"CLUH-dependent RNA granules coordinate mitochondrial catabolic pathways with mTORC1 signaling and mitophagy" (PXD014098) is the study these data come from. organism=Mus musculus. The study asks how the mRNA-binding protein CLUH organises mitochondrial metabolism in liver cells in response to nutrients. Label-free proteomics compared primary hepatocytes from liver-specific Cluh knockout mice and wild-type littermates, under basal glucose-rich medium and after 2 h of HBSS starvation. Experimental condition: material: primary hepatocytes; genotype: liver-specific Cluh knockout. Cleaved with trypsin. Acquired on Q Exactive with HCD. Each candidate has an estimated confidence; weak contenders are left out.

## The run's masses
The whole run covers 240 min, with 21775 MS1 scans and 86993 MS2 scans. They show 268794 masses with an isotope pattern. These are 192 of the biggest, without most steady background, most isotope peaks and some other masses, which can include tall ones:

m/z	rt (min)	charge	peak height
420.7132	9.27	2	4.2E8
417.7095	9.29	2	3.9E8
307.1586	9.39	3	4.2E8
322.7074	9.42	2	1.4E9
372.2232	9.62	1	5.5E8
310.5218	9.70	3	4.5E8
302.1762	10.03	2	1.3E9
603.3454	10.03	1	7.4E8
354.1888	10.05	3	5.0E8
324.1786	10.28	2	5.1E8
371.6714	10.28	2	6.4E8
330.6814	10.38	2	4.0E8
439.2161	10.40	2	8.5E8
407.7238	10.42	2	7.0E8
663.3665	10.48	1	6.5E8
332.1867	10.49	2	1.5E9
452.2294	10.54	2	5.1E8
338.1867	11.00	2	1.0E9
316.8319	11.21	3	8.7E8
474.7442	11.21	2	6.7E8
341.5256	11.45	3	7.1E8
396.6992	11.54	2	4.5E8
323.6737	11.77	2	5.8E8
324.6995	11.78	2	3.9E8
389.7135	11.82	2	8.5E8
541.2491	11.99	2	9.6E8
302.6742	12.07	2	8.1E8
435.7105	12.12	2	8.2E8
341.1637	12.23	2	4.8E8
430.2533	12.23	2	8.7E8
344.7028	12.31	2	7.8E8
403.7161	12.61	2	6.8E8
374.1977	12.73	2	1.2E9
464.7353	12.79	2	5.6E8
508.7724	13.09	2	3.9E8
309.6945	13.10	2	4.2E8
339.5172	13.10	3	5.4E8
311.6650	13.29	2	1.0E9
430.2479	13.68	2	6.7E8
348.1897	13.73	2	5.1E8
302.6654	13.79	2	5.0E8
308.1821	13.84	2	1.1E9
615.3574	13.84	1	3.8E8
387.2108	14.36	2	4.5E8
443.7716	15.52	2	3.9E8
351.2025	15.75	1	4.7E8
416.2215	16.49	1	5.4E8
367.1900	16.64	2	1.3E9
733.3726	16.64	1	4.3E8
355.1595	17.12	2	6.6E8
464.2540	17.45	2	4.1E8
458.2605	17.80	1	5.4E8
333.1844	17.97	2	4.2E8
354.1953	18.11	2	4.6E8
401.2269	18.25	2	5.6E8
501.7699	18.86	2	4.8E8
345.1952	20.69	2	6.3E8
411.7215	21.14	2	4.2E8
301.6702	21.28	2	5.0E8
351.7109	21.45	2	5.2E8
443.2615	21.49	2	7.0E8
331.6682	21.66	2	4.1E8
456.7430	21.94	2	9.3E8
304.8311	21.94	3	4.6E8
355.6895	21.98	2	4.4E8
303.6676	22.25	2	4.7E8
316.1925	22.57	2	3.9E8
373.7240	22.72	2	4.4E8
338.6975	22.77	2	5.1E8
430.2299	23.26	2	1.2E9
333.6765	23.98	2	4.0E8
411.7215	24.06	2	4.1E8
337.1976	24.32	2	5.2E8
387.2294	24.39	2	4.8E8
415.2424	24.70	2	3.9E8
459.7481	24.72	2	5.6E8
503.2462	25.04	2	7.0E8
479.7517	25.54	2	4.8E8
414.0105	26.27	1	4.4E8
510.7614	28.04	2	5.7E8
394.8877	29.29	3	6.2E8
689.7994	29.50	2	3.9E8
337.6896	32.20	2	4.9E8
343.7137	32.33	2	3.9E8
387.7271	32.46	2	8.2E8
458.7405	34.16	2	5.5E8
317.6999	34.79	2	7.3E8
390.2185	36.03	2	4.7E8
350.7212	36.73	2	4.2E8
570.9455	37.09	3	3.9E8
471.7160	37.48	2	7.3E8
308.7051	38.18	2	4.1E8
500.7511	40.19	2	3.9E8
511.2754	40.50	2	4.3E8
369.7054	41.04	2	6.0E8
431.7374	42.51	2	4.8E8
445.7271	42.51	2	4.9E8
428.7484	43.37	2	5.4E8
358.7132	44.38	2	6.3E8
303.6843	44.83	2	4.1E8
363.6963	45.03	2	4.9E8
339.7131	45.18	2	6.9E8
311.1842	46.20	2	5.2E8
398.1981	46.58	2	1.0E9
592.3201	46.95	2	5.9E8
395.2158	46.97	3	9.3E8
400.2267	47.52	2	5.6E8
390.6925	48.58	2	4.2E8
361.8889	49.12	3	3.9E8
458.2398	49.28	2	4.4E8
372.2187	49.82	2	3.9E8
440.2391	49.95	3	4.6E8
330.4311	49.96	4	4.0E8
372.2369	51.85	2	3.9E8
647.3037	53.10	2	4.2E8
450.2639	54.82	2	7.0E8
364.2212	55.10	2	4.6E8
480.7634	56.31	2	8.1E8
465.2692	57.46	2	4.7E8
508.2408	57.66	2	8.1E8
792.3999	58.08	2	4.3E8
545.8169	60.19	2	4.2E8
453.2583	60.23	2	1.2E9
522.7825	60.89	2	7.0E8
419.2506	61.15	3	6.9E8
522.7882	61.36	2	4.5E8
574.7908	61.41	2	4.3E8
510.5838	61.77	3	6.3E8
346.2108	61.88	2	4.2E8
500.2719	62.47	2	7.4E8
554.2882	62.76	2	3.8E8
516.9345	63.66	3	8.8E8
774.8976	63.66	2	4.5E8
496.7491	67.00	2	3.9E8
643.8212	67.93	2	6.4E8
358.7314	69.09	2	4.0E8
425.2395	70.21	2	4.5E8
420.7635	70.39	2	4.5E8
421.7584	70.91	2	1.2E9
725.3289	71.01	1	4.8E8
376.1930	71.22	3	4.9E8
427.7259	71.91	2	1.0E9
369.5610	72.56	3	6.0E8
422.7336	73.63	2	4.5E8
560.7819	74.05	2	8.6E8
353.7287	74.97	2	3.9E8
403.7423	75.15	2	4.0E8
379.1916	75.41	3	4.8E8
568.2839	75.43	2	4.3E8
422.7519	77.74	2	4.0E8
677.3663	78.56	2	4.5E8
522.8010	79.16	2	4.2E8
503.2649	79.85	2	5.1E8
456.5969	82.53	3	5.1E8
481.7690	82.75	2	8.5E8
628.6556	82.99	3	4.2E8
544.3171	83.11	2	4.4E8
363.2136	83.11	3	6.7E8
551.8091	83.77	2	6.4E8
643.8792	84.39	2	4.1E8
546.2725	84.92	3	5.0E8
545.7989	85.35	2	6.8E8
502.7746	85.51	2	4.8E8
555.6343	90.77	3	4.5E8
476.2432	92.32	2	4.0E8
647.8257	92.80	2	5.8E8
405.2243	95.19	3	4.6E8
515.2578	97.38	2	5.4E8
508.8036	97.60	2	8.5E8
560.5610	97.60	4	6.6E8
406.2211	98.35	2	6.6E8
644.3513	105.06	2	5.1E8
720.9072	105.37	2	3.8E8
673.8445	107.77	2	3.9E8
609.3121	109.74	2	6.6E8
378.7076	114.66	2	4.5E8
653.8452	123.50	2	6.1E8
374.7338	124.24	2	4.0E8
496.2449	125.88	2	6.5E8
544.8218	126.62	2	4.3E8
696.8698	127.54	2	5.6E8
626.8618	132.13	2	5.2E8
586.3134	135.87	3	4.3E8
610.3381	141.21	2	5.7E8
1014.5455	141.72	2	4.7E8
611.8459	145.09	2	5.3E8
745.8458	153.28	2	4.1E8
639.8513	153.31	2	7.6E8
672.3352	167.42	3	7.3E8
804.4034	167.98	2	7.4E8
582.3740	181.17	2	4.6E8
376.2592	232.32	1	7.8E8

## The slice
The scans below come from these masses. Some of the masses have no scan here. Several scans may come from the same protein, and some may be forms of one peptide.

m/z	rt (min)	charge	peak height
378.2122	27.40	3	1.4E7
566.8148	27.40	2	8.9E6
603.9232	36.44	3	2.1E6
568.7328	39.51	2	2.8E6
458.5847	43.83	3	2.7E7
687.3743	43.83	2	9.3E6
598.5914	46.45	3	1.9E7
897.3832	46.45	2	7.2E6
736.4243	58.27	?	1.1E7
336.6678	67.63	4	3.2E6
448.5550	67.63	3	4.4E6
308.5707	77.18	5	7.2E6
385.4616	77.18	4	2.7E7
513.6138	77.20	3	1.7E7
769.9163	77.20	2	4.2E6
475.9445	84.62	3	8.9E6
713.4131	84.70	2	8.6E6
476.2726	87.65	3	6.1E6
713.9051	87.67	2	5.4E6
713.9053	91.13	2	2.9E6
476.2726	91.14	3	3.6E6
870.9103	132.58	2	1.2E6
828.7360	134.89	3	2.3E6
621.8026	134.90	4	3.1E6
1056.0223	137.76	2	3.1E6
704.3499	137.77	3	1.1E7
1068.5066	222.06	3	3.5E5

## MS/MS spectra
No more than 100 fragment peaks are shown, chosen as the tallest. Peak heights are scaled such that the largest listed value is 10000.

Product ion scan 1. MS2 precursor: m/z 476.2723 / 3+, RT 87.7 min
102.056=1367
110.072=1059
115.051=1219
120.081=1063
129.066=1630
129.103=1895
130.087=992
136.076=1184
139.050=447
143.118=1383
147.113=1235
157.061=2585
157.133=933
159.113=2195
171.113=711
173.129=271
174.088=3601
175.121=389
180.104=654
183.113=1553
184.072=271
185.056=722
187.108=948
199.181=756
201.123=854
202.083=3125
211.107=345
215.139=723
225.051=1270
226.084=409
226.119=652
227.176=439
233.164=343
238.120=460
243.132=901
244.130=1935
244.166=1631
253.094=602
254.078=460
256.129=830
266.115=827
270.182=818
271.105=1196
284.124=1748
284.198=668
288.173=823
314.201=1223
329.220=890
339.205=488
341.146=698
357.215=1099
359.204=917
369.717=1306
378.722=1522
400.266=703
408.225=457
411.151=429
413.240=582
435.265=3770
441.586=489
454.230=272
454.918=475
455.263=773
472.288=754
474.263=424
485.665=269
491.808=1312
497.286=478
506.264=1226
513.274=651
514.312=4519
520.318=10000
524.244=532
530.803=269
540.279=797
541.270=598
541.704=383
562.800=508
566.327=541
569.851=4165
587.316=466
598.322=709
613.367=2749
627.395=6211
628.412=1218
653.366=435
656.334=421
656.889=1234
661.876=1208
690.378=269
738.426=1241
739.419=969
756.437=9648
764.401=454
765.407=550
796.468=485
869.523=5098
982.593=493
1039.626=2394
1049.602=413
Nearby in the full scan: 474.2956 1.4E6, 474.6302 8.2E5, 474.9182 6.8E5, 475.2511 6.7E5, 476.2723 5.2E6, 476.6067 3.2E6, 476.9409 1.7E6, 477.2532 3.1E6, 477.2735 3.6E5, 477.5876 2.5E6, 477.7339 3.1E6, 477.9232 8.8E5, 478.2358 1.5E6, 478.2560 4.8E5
Fragment matches: y1 147.113; y2 244.166; y3 400.266; y4 514.312; y5 627.395; y5 2+ 314.201; y6 756.437; y6 2+ 378.722; y7 869.523; y7 2+ 435.265; y8 2+ 491.808; y9 1039.626; y9 2+ 520.318; y10 2+ 569.851; y11 2+ 613.367; y12 2+ 656.889; b2 202.083; y1-H2O 129.103; y1-NH3 130.087; y4-NH3 497.286; b2-H2O 184.072; b2-NH3 185.056; b3-H2O 271.105; b6-H2O 540.279; b7-H2O 653.366; a2 174.088; internal GL-CO 143.118; internal SV-CO 159.113; internal GL 171.113; internal SV 187.108; internal LI-CO 199.181; internal SVG-H2O 226.119; internal LI 227.176; internal SVG 244.130; internal VGL 270.182; internal GLI 284.198; internal SVGL 357.215; internal GLIQ[Deamidated] 413.240
Call: NSSVGLIQ[Deamidated]LNRPK - 0.99

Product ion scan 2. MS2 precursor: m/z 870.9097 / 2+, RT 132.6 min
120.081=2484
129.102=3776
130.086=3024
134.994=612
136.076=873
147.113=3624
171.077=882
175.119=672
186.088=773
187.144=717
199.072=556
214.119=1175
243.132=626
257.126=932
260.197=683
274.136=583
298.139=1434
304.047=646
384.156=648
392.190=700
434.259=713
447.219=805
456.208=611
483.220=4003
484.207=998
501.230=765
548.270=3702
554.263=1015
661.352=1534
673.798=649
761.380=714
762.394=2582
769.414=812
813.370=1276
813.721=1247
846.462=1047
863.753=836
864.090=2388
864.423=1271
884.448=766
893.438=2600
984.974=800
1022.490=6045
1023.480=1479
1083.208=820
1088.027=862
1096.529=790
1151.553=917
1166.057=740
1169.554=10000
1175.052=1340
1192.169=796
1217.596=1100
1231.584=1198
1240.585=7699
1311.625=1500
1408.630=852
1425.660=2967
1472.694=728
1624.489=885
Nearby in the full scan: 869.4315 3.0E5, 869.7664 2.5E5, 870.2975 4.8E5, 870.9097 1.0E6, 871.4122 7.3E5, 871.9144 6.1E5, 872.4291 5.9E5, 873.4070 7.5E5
Fragment matches: y1 147.113; y4 447.219; y5 548.270; y6 661.352; y7 762.394; y8 893.438; y9 1022.490; y10 1169.554; y11 1240.585; y12 1311.625; y13 1425.660; b5 501.230; y1-H2O 129.102; y1-NH3 130.086; y13-NH3 1408.630; b2-H2O 199.072; b3-H2O 298.139; b5-H2O 483.220; b5-NH3 484.207; b6-H2O 554.263; internal NA 186.088; internal VN 214.119; internal NAA 257.126; Imm-F 120.081
Call: ESVNAAFEMTLTEGNK - 0.99
Further peaks fit a co-eluting peptide: LQRELEDATETADAMNREVSSLK, charge 3, m/z 869.43; its peaks: y2 260.197; y4 434.259; b6 769.414; b7 884.448; b13 1472.694

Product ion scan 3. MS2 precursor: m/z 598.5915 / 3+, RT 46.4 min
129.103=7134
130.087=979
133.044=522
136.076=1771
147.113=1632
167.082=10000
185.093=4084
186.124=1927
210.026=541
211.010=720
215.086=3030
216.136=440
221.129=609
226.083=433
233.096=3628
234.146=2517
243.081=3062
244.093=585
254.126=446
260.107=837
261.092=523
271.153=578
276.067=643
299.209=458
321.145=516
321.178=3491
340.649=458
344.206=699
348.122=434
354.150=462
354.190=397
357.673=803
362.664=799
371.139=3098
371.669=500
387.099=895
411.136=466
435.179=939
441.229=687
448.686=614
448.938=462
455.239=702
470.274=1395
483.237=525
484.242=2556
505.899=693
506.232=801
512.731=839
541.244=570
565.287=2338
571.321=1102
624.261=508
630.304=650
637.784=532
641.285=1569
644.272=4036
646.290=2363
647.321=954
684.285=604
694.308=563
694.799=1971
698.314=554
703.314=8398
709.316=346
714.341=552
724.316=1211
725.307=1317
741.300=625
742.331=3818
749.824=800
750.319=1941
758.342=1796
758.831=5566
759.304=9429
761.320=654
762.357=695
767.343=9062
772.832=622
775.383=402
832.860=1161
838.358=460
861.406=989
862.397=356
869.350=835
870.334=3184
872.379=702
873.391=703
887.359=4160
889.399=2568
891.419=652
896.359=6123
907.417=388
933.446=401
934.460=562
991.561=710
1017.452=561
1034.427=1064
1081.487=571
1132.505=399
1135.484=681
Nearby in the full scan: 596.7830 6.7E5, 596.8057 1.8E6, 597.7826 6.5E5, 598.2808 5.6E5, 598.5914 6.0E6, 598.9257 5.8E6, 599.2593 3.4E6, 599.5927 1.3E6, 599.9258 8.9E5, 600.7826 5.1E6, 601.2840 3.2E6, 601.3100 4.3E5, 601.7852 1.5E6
Fragment matches: y1 147.113; y2 234.146; y3 321.178; y4 484.242; y5 644.272; y6 759.304; y7 887.359; y8 1034.427; y9 1135.484; y10 2+ 646.290; y11 2+ 703.314; y12 2+ 767.343; y13 2+ 832.860; b2 261.092; b7 907.417; y1-H2O 129.103; y1-NH3 130.087; y2-H2O 216.136; y7-H2O 869.350; y7-NH3 870.334; y7-H2O 2+ 435.179; y10-NH3 2+ 637.784; y11-H2O 2+ 694.308; y11-NH3 2+ 694.799; y12-H2O 2+ 758.342; y12-NH3 2+ 758.831; b2-H2O 243.081; b3-H2O 371.139; b5-H2O 641.285; b5-H2O 2+ 321.145; b6-H2O 742.331; b6-H2O 2+ 371.669; b7-H2O 889.399; b8-H2O 1017.452; a2 233.096; internal QD 244.093; internal MQ 260.107; internal NR 271.153; internal DC[Carbamidomethyl] 276.067; internal C[Carbamidomethyl]YS 411.136; Imm-C(cam) 133.044; Imm-Y 136.076
Call: EMQNRTFQDC[Carbamidomethyl]YSSK - 0.99

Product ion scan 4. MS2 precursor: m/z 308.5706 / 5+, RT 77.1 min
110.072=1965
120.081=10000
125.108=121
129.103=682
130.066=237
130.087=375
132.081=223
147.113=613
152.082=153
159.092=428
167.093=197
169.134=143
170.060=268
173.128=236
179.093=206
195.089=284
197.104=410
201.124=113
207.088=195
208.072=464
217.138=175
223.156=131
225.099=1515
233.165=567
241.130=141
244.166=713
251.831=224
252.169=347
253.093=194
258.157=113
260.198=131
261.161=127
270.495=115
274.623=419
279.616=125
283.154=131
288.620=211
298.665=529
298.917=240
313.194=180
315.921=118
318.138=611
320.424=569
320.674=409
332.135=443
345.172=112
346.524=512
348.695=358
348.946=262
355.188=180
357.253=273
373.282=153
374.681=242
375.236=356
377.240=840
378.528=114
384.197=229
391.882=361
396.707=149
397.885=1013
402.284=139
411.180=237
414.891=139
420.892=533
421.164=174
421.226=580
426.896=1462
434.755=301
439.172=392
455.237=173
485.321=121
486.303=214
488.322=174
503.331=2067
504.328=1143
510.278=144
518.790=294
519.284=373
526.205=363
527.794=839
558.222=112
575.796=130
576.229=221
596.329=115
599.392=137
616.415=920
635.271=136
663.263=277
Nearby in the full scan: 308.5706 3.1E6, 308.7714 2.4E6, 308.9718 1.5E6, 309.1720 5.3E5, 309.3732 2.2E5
Fragment matches: y1 147.113; y3 402.284; y4 503.331; y4 2+ 252.169; y5 616.415; y6 2+ 377.240; y6 3+ 251.831; y7 2+ 434.755; y8 2+ 527.794; y9 2+ 596.329; y9 3+ 397.885; y10 3+ 426.896; b2 261.161; y1-H2O 129.103; y1-NH3 130.087; y4-H2O 485.321; y4-NH3 486.303; y5-NH3 599.392; y8-H2O 2+ 518.790; y8-NH3 2+ 519.284; a2 233.165; internal LS-CO 173.128; internal SH-CO 197.104; internal LS 201.124; internal SH-H2O 207.088; internal SH 225.099; internal DH 253.093; internal TR 258.157; internal SHW 411.180; internal HWD 439.172; internal SHWD 526.205; internal HWDH 576.229; Imm-H 110.072; Imm-F 120.081; Imm-W 159.092
Call: FLSHWDHITRVK - 0.99

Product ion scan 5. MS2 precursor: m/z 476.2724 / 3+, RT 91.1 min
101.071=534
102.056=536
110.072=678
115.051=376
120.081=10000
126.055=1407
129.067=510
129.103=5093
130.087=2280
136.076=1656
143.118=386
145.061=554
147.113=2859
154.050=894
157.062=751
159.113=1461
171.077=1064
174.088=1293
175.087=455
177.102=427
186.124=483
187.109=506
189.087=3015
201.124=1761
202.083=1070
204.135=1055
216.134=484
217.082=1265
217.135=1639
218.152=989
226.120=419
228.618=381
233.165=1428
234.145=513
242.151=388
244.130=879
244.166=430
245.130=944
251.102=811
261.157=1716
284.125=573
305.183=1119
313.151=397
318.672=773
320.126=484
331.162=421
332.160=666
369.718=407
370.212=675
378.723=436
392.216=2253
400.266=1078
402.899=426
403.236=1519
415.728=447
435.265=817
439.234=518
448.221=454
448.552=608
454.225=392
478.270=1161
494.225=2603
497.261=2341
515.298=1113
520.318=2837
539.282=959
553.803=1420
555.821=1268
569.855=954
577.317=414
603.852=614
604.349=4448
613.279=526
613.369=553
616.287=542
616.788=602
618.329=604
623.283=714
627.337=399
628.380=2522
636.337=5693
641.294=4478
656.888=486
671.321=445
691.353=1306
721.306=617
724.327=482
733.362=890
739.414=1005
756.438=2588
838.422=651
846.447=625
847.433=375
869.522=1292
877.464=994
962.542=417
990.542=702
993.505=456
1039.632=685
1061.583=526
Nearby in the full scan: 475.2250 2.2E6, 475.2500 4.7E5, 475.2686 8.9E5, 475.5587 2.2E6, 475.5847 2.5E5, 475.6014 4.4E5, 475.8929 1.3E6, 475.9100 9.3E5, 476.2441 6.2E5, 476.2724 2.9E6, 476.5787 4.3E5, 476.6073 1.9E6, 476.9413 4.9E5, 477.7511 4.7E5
Same precursor as scan 1, but 3 min later. A modification may sit on another residue here, which would move the fragments between the two sites. Shared peaks include scan 1's y6 2+, y7, y7 2+, y9, y9 2+, y10 2+, y11 2+ and y12 2+.
Fragment matches: y1 147.113; y2 244.166; y3 400.266; y4 515.298; y5 628.380; y6 756.438; y6 2+ 378.723; y7 869.522; y7 2+ 435.265; y9 1039.632; y9 2+ 520.318; y10 2+ 569.855; y11 2+ 613.369; y12 2+ 656.888; b2 202.083; y1-H2O 129.103; y1-NH3 130.087; y6-NH3 739.414; y6-NH3 2+ 370.212; a2 174.088; internal SVG-H2O 226.120; internal SVG 244.130; internal SSVG 331.162; Imm-Q 101.071
Call: NSSVGLIQLN[Deamidated]RPK - 0.99

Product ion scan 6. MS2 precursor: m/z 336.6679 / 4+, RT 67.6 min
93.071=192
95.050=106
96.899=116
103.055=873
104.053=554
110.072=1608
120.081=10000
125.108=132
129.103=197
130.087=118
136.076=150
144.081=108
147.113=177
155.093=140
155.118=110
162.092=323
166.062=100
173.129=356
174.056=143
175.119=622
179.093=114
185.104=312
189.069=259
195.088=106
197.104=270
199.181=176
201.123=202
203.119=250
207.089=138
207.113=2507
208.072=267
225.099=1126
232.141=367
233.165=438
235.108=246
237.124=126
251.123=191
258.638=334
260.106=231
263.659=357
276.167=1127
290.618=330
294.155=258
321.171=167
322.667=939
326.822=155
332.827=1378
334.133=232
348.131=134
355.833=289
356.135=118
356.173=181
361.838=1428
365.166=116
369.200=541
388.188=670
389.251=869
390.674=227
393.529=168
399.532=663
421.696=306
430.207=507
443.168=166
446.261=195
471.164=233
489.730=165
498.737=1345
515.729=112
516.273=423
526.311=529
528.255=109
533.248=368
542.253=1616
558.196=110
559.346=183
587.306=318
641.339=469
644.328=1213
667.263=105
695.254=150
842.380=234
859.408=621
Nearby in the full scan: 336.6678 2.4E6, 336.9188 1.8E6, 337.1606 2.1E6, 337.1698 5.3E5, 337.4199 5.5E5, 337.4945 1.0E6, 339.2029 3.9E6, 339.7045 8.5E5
Compared with scan 4, the neutral mass is about 195.17 Da lighter. Shifted by that mass, divided by the ion's charge: that scan's y8 2+ to 430.207 (y6 2+ here), y9 2+ to 498.737 (y7 2+ here), y9 3+ to 332.827 (y7 3+ here), y10 3+ to 361.838 (y8 3+ here).
Fragment matches: y1 175.119; y2 276.167; y3 389.251; y4 526.311; y4 2+ 263.659; y5 641.339; y5 2+ 321.171; y6 859.408; y6 2+ 430.207; y7 2+ 498.737; y7 3+ 332.827; y8 2+ 542.253; y8 3+ 361.838; y9 3+ 399.532; y6-NH3 842.380; y6-NH3 2+ 421.696; y7-H2O 2+ 489.730; y8-H2O 2+ 533.248; a2 233.165; internal LS-CO 173.129; internal SH-CO 197.104; internal LS 201.123; internal SH-H2O 207.089; internal SH 225.099; internal HW[Dioxidation] 356.135; internal SHW[Dioxidation] 443.168; internal HW[Dioxidation]D 471.164; internal SHW[Dioxidation]D 558.196; Imm-H 110.072; Imm-F 120.081
Call: FLSHW[Dioxidation]DHITR - 0.90

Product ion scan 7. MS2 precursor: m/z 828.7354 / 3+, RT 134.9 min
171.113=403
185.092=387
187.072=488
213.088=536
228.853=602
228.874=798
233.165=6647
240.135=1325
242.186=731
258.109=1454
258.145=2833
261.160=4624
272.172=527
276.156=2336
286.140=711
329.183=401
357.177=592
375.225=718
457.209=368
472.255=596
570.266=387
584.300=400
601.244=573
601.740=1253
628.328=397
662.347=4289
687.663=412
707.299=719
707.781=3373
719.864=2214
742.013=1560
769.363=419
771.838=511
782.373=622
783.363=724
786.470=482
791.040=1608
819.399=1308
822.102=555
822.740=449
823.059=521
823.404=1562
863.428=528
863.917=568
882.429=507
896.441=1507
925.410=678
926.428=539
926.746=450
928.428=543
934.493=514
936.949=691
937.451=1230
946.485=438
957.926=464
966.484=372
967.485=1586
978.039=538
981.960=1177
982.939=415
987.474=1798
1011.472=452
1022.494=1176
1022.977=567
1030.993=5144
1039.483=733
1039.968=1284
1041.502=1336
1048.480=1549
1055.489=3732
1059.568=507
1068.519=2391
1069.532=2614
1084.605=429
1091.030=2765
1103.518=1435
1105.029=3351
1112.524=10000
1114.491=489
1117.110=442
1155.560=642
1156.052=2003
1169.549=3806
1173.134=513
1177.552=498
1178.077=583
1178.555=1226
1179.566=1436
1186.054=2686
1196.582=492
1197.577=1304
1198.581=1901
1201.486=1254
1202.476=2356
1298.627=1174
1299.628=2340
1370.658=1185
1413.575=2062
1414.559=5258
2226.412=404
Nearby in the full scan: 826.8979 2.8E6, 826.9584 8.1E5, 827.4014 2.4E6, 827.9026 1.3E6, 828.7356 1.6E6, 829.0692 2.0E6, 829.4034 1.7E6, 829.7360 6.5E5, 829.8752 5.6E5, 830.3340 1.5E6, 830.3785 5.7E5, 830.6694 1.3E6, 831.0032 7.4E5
Fragment matches: y2 276.156; y3 375.225; y8 882.429; y9 1011.472; y10 2+ 584.300; y11 2+ 662.347; y12 2+ 719.864; y15 2+ 863.428; y16 2+ 936.949; y17 2+ 987.474; y18 2+ 1030.993; y18 3+ 687.663; y19 2+ 1112.524; y19 3+ 742.013; y20 2+ 1186.054; y20 3+ 791.040; b2 261.160; b17 2+ 981.960; b18 2+ 1055.489; b19 2+ 1105.029; b20 2+ 1169.549; y2-H2O 258.145; y16-NH3 2+ 928.428; y18-NH3 2+ 1022.494; y19-H2O 2+ 1103.518; y20-NH3 2+ 1177.552; a2 233.165; p-H2O 3+ 822.740; p-NH3 3+ 823.059; internal EG 187.072; y16 2+ isotope 937.451
Call: LFYSTFATDDRREGMTAFVEK - 0.99

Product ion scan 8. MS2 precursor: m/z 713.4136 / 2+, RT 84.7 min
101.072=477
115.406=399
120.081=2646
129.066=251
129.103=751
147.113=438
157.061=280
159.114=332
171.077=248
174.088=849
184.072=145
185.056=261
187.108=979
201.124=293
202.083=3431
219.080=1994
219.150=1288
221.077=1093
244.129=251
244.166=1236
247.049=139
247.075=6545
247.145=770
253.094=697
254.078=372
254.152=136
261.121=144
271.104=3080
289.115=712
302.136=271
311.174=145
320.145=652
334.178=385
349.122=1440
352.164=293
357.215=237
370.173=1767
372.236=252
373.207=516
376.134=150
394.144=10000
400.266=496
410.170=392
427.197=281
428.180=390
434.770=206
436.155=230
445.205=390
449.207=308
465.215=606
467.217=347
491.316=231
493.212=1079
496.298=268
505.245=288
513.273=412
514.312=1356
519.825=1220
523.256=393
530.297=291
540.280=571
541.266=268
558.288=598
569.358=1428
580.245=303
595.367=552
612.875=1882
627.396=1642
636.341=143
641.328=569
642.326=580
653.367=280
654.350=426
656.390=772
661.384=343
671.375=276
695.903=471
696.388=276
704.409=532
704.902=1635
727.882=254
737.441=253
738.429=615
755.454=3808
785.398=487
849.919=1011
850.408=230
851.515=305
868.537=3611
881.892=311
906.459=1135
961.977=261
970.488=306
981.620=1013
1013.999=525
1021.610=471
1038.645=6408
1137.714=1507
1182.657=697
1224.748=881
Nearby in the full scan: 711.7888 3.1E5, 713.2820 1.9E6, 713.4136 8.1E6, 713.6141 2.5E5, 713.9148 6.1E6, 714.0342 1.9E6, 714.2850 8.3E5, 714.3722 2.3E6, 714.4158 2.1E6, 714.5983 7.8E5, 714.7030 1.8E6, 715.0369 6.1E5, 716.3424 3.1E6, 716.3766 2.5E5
Compared with scan 1, the neutral mass is about 0.98 Da lighter. Recurring here: that scan's b2, y1, y2, y3, y4 and y5. Shifted by that mass, divided by the ion's charge: scan 1's y6 to 755.454, y7 to 868.537, y7 2+ to 434.770, y8 2+ to 491.316, y9 to 1038.645.
Fragment matches: y1 147.113; y2 244.166; y3 400.266; y4 514.312; y5 627.396; y6 755.454; y7 868.537; y7 2+ 434.770; y8 981.620; y8 2+ 491.316; y9 1038.645; y9 2+ 519.825; y10 1137.714; y10 2+ 569.358; y11 1224.748; y11 2+ 612.875; y12 2+ 656.390; b2 202.083; b3 289.115; b5 445.205; b6 558.288; b7 671.375; b11 1182.657; y1-H2O 129.103; y4-H2O 496.298; y6-NH3 738.429; y7-NH3 851.515; y9-NH3 1021.610; b2-H2O 184.072; b2-NH3 185.056; b3-H2O 271.104; b4-H2O 370.173; b5-H2O 427.197; b5-NH3 428.180; b6-H2O 540.280; b6-NH3 541.266; b7-H2O 653.367; b7-NH3 654.350; a2 174.088; a3 261.121; a6 530.297; p-H2O 2+ 704.409; p-NH3 2+ 704.902; internal SV-CO 159.114; internal SV 187.108; internal SVG 244.129; internal SVGL 357.215; Imm-Q 101.072
Call: NSSVGLIQLNRPK - 0.99

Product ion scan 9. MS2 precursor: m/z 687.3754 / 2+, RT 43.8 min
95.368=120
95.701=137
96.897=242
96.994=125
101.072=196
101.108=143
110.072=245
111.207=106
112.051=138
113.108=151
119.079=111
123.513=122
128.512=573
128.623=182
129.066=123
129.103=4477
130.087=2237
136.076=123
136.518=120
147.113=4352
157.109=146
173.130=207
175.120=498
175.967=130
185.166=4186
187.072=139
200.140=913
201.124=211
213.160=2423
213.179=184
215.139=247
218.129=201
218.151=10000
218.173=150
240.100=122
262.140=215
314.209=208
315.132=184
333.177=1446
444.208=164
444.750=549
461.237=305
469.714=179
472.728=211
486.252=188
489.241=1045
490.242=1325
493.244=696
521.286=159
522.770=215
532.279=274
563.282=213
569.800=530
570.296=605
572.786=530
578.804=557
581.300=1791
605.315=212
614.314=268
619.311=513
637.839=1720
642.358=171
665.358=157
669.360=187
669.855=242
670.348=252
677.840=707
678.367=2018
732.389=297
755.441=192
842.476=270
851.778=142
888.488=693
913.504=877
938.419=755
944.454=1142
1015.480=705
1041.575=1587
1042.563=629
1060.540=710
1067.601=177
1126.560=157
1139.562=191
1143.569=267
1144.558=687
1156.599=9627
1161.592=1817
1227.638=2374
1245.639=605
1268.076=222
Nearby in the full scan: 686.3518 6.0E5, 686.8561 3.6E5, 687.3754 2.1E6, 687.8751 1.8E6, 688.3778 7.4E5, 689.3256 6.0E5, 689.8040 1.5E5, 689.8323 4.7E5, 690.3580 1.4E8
Fragment matches: y1 147.113; y2 218.151; y3 333.177; y4 461.237; y5 532.279; y6 619.311; y7 732.389; y8 888.488; y8 2+ 444.750; y10 1060.540; y11 1161.592; y11 2+ 581.300; y12 2+ 637.839; b2 213.160; b3 314.209; b5 486.252; b6 642.358; b7 755.441; b8 842.476; b9 913.504; b10 1041.575; b10 2+ 521.286; b11 1156.599; b11 2+ 578.804; b12 1227.638; b12 2+ 614.314; y1-H2O 129.103; y1-NH3 130.087; y2-H2O 200.140; y2-NH3 201.124; y4-NH3 444.208; y11-H2O 1143.569; y11-NH3 1144.558; y11-NH3 2+ 572.786; b11-NH3 1139.562; b11-H2O 2+ 569.800; b11-NH3 2+ 570.296; b12-H2O 2+ 605.315; a2 185.166; p-H2O 2+ 678.367; internal DA 187.072; internal LT 215.139; internal AQD 315.132; Imm-Q 101.072; Imm-K 101.108
Call: VLTGDRISAQDAK - 0.99

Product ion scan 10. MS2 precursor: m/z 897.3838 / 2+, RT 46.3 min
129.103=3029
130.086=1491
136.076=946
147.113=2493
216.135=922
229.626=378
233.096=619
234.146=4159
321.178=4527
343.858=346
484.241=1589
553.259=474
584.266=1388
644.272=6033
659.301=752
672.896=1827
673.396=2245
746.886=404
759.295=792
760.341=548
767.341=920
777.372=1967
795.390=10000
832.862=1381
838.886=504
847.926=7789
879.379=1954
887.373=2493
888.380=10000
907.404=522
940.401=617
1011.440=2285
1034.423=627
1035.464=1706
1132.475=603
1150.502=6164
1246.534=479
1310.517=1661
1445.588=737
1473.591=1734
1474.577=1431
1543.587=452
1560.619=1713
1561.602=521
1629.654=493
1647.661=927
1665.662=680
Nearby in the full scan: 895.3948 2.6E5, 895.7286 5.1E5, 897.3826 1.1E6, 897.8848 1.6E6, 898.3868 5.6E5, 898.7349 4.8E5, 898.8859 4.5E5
Same neutral mass as scan 3, in a different charge state and at about the same time. Shared peaks include scan 3's y2, y3, y4, y5, y6, y8, y12 2+ and y13 2+.
Fragment matches: y1 147.113; y2 234.146; y3 321.178; y4 484.241; y5 644.272; y6 759.295; y8 1034.423; y12 2+ 767.341; y13 2+ 832.862; b5 659.301; b6 760.341; b7 907.404; b8 1035.464; b9 1150.502; b10 1310.517; b11 1473.591; b12 1560.619; b13 1647.661; y1-H2O 129.103; y1-NH3 130.086; y2-H2O 216.135; b9-H2O 1132.475; b12-NH3 1543.587; b13-H2O 1629.654; a2 233.096; a11 1445.588; p-H2O 2+ 888.380; Imm-Y 136.076
Call: EMQNRTFQDC[Carbamidomethyl]YSSK - 0.99

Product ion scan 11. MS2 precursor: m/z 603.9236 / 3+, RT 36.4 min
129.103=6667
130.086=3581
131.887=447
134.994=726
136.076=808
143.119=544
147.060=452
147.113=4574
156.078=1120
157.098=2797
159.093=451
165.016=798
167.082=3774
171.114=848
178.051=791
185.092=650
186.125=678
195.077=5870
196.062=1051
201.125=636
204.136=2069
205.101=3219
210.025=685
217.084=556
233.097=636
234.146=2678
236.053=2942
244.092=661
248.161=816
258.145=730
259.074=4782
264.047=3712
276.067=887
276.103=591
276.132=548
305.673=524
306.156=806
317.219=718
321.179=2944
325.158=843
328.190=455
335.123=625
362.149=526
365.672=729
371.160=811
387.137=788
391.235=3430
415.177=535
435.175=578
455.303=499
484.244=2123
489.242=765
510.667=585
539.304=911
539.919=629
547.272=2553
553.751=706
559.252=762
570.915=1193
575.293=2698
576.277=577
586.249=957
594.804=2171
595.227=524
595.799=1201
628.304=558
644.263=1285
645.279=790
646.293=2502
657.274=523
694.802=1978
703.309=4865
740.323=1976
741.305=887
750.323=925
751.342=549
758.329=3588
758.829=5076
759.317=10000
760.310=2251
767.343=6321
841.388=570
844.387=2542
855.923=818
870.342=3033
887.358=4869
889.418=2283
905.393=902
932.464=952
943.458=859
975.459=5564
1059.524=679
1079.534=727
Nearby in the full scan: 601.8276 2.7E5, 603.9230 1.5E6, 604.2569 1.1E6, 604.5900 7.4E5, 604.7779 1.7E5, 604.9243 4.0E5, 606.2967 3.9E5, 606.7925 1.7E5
Relative to scan 10, the neutral mass is about 16.00 Da heavier. The peaks in common include scan 10's y1, y2, y3, y4 and y12 2+.
Fragment matches: y1 147.113; y2 234.146; y3 321.179; y4 484.244; y7 887.358; y10 2+ 646.293; y11 2+ 703.309; y12 2+ 767.343; y1-H2O 129.103; y1-NH3 130.086; y7-H2O 2+ 435.175; y11-NH3 2+ 694.802; y12-NH3 2+ 758.829; b2-H2O 259.074; b3-H2O 387.137; b5-H2O 657.274; b6-H2O 758.329; b6-NH3 759.317; b7-H2O 905.393; internal QD 244.092; internal DC[Carbamidomethyl] 276.067; internal M[Oxidation]Q 276.103; Imm-Y 136.076
Call: EM[Oxidation]QNRTFQDC[Carbamidomethyl]YSSK - 0.99

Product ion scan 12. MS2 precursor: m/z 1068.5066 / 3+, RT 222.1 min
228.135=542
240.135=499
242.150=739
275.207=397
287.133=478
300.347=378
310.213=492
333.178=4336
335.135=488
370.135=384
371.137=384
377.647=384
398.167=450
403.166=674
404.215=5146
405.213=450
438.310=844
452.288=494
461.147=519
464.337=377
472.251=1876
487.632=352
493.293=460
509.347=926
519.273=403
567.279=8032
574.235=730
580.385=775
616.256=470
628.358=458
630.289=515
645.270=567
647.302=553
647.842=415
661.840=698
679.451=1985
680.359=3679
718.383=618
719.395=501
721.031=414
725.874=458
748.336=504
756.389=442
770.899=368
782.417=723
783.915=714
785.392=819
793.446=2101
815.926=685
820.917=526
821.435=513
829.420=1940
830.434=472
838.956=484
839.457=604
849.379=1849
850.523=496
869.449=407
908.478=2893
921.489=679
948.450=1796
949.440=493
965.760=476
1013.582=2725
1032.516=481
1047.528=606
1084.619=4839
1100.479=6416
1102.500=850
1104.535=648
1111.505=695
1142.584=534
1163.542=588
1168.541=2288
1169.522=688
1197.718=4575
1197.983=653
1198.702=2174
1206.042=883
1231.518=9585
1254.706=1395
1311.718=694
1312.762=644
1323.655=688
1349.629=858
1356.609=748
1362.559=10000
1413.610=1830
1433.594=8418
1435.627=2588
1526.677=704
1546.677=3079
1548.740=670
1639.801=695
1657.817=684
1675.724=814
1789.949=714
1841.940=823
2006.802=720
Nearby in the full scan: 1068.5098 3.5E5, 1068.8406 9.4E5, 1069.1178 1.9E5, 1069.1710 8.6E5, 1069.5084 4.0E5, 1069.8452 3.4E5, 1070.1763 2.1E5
Fragment matches: y3 333.178; y4 404.215; y5 567.279; y6 680.359; y7 793.446; y8 908.478; y11 1362.559; y12 1433.594; y13 1546.677; y14 1675.724; y18 2006.802; b4 438.310; b5 509.347; b6 580.385; b7 679.451; b9 850.523; b10 1013.582; b11 1084.619; b12 1197.718; b13 1254.706; b14 1311.718; b17 1657.817; b17 2+ 829.420; b19 1841.940; b19 2+ 921.489; b23 2+ 1206.042; b16-NH3 2+ 756.389; b17-H2O 1639.801; b17-NH3 2+ 820.917; internal LGG 228.135; internal AAV 242.150; internal PVI 310.213; internal NGY 335.135; internal C[Carbamidomethyl]EL 403.166; internal GYAL 405.213; internal PVIAA 452.288
Call: KPVIAAVNGYALGGGC[Carbamidomethyl]ELAM[Oxidation]M[Oxidation]C[Carbamidomethyl]DIIYAGEK - 0.90

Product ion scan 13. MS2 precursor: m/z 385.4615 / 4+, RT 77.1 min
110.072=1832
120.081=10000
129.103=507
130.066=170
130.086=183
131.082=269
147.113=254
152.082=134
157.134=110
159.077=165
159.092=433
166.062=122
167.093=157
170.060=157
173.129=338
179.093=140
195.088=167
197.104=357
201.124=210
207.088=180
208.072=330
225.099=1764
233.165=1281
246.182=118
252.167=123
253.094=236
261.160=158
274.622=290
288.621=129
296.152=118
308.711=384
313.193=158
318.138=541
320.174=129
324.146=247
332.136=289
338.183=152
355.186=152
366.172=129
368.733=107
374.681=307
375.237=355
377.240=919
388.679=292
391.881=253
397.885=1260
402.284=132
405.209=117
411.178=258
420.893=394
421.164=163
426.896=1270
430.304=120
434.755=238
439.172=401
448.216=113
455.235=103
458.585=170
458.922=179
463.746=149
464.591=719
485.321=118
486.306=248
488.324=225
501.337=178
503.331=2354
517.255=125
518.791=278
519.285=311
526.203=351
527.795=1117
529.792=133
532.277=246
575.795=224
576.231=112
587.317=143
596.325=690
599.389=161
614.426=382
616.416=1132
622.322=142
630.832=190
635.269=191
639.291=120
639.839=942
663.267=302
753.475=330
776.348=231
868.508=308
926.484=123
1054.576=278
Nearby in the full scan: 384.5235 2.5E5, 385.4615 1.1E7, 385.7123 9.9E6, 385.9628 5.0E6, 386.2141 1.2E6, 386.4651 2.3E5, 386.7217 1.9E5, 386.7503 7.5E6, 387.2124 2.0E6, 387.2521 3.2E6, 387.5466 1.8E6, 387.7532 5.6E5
The same neutral mass as scan 4, in a different charge state and at about the same time. The peaks in common include that scan's y4 2+, y5, y6 2+, y7 2+, y8 2+, y9 2+, y9 3+ and y10 3+.
Fragment matches: y1 147.113; y2 246.182; y3 402.284; y4 503.331; y4 2+ 252.167; y5 616.416; y5 2+ 308.711; y6 753.475; y6 2+ 377.240; y7 868.508; y7 2+ 434.755; y8 1054.576; y8 2+ 527.795; y9 2+ 596.325; y9 3+ 397.885; y10 2+ 639.839; y10 3+ 426.896; y11 3+ 464.591; b2 261.160; y1-H2O 129.103; y1-NH3 130.086; y4-H2O 485.321; y4-NH3 486.306; y5-NH3 599.389; y8-H2O 2+ 518.791; y8-NH3 2+ 519.285; y9-H2O 2+ 587.317; y10-H2O 2+ 630.832; a2 233.165; internal LS-CO 173.129; internal SH-CO 197.104; internal LS 201.124; internal SH-H2O 207.088; internal SH 225.099; internal DH 253.094; internal HW-CO 296.152; internal LSH-H2O 320.174; internal HW 324.146; internal LSH 338.183; internal SHW 411.178; internal HWD 439.172; internal SHWD 526.203; internal HWDH 576.231; Imm-H 110.072; Imm-F 120.081; Imm-W 159.092
Call: FLSHWDHITRVK - 0.99

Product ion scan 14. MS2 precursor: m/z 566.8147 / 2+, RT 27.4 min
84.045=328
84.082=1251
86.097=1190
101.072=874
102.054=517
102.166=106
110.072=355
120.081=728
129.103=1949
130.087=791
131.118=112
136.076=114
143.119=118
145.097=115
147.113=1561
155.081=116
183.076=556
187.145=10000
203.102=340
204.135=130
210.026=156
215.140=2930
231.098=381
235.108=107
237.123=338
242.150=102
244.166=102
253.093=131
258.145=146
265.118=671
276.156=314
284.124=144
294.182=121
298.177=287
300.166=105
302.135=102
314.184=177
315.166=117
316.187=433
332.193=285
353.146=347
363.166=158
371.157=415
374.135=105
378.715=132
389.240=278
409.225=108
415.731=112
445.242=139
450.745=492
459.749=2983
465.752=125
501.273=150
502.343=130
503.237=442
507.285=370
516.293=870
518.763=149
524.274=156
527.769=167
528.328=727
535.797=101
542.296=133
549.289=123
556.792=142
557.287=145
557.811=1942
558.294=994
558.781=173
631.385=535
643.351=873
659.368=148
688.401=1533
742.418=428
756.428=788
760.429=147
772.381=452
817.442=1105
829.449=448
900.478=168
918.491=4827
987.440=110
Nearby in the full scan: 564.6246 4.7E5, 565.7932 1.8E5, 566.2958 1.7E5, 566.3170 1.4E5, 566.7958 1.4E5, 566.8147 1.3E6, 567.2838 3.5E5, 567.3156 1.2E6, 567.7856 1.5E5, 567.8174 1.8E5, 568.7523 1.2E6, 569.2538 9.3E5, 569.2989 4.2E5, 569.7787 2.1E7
Fragment matches: y1 147.113; y2 276.156; y3 389.240; y5 631.385; y6 688.401; y7 817.442; y7 2+ 409.225; y8 918.491; y8 2+ 459.749; y9 2+ 516.293; b2 215.140; b3 316.187; y1-H2O 129.103; y1-NH3 130.087; y2-H2O 258.145; y8-H2O 900.478; y8-H2O 2+ 450.745; y9-H2O 2+ 507.285; b3-H2O 298.177; a2 187.145; p-H2O 2+ 557.811; internal TE-CO 203.102; internal TE 231.098; internal GNK 300.166; Imm-E-H2O 84.045; Imm-K-NH3 84.082; Imm-L/I 86.097; Imm-E 102.054
Call: TLTEGNKLEK - 0.99

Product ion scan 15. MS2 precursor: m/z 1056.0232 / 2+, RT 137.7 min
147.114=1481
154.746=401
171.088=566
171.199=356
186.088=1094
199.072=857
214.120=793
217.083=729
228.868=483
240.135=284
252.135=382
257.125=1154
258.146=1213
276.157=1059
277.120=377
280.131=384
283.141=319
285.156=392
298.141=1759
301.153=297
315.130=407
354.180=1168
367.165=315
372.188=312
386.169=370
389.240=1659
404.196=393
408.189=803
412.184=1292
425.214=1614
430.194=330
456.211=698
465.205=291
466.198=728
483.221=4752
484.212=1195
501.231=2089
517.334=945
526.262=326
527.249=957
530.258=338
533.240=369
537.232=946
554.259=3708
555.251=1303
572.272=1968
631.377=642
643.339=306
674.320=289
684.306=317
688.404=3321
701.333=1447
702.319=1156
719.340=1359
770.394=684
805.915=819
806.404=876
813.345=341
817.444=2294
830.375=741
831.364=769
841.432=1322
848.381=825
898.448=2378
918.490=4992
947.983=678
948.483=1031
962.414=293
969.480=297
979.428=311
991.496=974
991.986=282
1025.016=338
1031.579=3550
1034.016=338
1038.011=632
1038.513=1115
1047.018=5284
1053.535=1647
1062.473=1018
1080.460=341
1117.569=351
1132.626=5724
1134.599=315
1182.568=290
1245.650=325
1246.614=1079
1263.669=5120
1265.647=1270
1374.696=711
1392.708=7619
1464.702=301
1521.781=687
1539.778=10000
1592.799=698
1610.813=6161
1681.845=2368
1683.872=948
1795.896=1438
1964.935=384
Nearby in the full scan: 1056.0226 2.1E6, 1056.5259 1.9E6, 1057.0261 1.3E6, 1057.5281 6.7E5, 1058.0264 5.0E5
Compared with scan 2, the neutral mass is about 370.23 Da heavier. Recurring here: that scan's b5 and y1. Moved by the same mass: that scan's y4 to 817.444 (y7 here), y5 to 918.490 (y8 here), y6 to 1031.579 (y9 here), y7 to 1132.626 (y10 here), y8 to 1263.669 (y11 here).
Fragment matches: y1 147.114; y2 276.157; y3 389.240; y4 517.334; y5 631.377; y6 688.404; y7 817.444; y8 918.490; y9 1031.579; y10 1132.626; y11 1263.669; y12 1392.708; y13 1539.778; y13 2+ 770.394; y14 1610.813; y14 2+ 805.915; y15 1681.845; y15 2+ 841.432; y16 1795.896; y16 2+ 898.448; y17 2+ 947.983; y18 2+ 991.496; b2 217.083; b4 430.194; b5 501.231; b6 572.272; b7 719.340; b8 848.381; b9 979.428; b10 1080.460; b18 1964.935; y2-H2O 258.146; y11-H2O 1245.650; y12-H2O 1374.696; y13-H2O 1521.781; y14-H2O 1592.799; b2-H2O 199.072; b3-H2O 298.141; b4-H2O 412.184; b5-H2O 483.221; b5-NH3 484.212; b6-H2O 554.259; b6-NH3 555.251; b7-H2O 701.333; b7-NH3 702.319; b8-H2O 830.375; b8-NH3 831.364; b10-H2O 1062.473; p-H2O 2+ 1047.018; internal NA 186.088; internal VN 214.120; internal NAA 257.125; internal FE 277.120; internal SVN-H2O 283.141; internal VNA 285.156; internal SVN 301.153; internal SVNA 372.188; internal NAAF 404.196; y17 2+ isotope 948.483
Call: ESVNAAFEMTLTEGNKLEK - 0.99

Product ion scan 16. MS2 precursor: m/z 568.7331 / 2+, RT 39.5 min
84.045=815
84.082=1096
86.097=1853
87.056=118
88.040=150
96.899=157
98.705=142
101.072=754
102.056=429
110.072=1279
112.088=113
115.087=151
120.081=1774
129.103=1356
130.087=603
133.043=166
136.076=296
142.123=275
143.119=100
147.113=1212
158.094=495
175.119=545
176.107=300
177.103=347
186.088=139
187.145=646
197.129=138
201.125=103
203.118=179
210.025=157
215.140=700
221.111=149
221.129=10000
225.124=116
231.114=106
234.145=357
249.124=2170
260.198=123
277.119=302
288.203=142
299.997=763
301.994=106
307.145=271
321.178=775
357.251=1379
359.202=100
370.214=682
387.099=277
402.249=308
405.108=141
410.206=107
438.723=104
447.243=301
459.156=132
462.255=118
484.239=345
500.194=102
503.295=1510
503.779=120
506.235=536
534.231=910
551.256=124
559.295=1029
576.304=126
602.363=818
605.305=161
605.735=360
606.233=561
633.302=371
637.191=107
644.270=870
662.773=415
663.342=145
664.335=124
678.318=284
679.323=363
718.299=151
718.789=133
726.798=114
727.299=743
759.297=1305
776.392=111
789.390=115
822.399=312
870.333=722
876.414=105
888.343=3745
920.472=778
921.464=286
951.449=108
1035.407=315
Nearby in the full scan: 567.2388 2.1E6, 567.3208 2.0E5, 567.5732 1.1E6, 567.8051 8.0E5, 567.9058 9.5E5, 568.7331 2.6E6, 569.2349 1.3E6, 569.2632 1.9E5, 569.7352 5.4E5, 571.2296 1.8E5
Relative to scan 3, this peptide measures about 657.30 Da lighter. Shared peaks include that scan's y1, y2, y3, y4, y5 and y6.
Fragment matches: y1 147.113; y2 234.145; y3 321.178; y4 484.239; y5 644.270; y6 759.297; y7 888.343; y8 1035.407; b2 249.124; y1-H2O 129.103; y1-NH3 130.087; y7-H2O 870.333; b2-H2O 231.114; a2 221.129; internal FQ[Deamidated] 277.119; internal Q[Deamidated]DC[Carbamidomethyl] 405.108; Imm-K-NH3 84.082; Imm-D 88.040; Imm-F 120.081; Imm-C(cam) 133.043; Imm-Y 136.076
Call: TFQ[Deamidated]DC[Carbamidomethyl]YSSK - 0.99

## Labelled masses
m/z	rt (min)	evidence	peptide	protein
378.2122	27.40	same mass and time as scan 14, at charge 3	TLTEGNKLEK	Echs1
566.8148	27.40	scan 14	TLTEGNKLEK	Echs1
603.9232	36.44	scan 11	EM[Oxidation]QNRTFQDC[Carbamidomethyl]YSSK	Echs1
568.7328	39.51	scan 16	TFQ[Deamidated]DC[Carbamidomethyl]YSSK	Echs1
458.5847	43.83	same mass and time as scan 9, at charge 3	VLTGDRISAQDAK	Echs1
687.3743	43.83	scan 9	VLTGDRISAQDAK	Echs1
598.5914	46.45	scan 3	EMQNRTFQDC[Carbamidomethyl]YSSK	Echs1
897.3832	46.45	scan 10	EMQNRTFQDC[Carbamidomethyl]YSSK	Echs1
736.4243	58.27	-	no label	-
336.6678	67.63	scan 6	FLSHW[Dioxidation]DHITR	Echs1
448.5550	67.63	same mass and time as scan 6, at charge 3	FLSHW[Dioxidation]DHITR	Echs1
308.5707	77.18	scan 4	FLSHWDHITRVK	Echs1
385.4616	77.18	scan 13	FLSHWDHITRVK	Echs1
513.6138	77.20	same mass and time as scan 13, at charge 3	FLSHWDHITRVK	Echs1
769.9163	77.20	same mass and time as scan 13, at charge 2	FLSHWDHITRVK	Echs1
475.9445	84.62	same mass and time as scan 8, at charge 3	NSSVGLIQLNRPK	Echs1
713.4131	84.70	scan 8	NSSVGLIQLNRPK	Echs1
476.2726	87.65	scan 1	NSSVGLIQ[Deamidated]LNRPK	Echs1
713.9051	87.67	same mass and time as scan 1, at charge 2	NSSVGLIQ[Deamidated]LNRPK	Echs1
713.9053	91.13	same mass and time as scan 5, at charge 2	NSSVGLIQLN[Deamidated]RPK	Echs1
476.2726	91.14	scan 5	NSSVGLIQLN[Deamidated]RPK	Echs1
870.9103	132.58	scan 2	ESVNAAFEMTLTEGNK	Echs1
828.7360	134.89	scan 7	LFYSTFATDDRREGMTAFVEK	Echs1
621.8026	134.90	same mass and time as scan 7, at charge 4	LFYSTFATDDRREGMTAFVEK	Echs1
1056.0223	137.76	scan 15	ESVNAAFEMTLTEGNKLEK	Echs1
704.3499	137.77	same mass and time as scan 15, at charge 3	ESVNAAFEMTLTEGNKLEK	Echs1
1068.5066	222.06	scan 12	KPVIAAVNGYALGGGC[Carbamidomethyl]ELAM[Oxidation]M[Oxidation]C[Carbamidomethyl]DIIYAGEK	Echs1

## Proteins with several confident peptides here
- Scans 1, 2, 3, 4, 5, 6, 7, 8, 9, 10, 11, 12, 13, 14, 15 and 16: 11 peptides of Enoyl-CoA hydratase, mitochondrial (Echs1, Q8BH95). These scans cover residues 44-56, 102-157, 192-204, 242-260 and 262-282 of its 290 residues.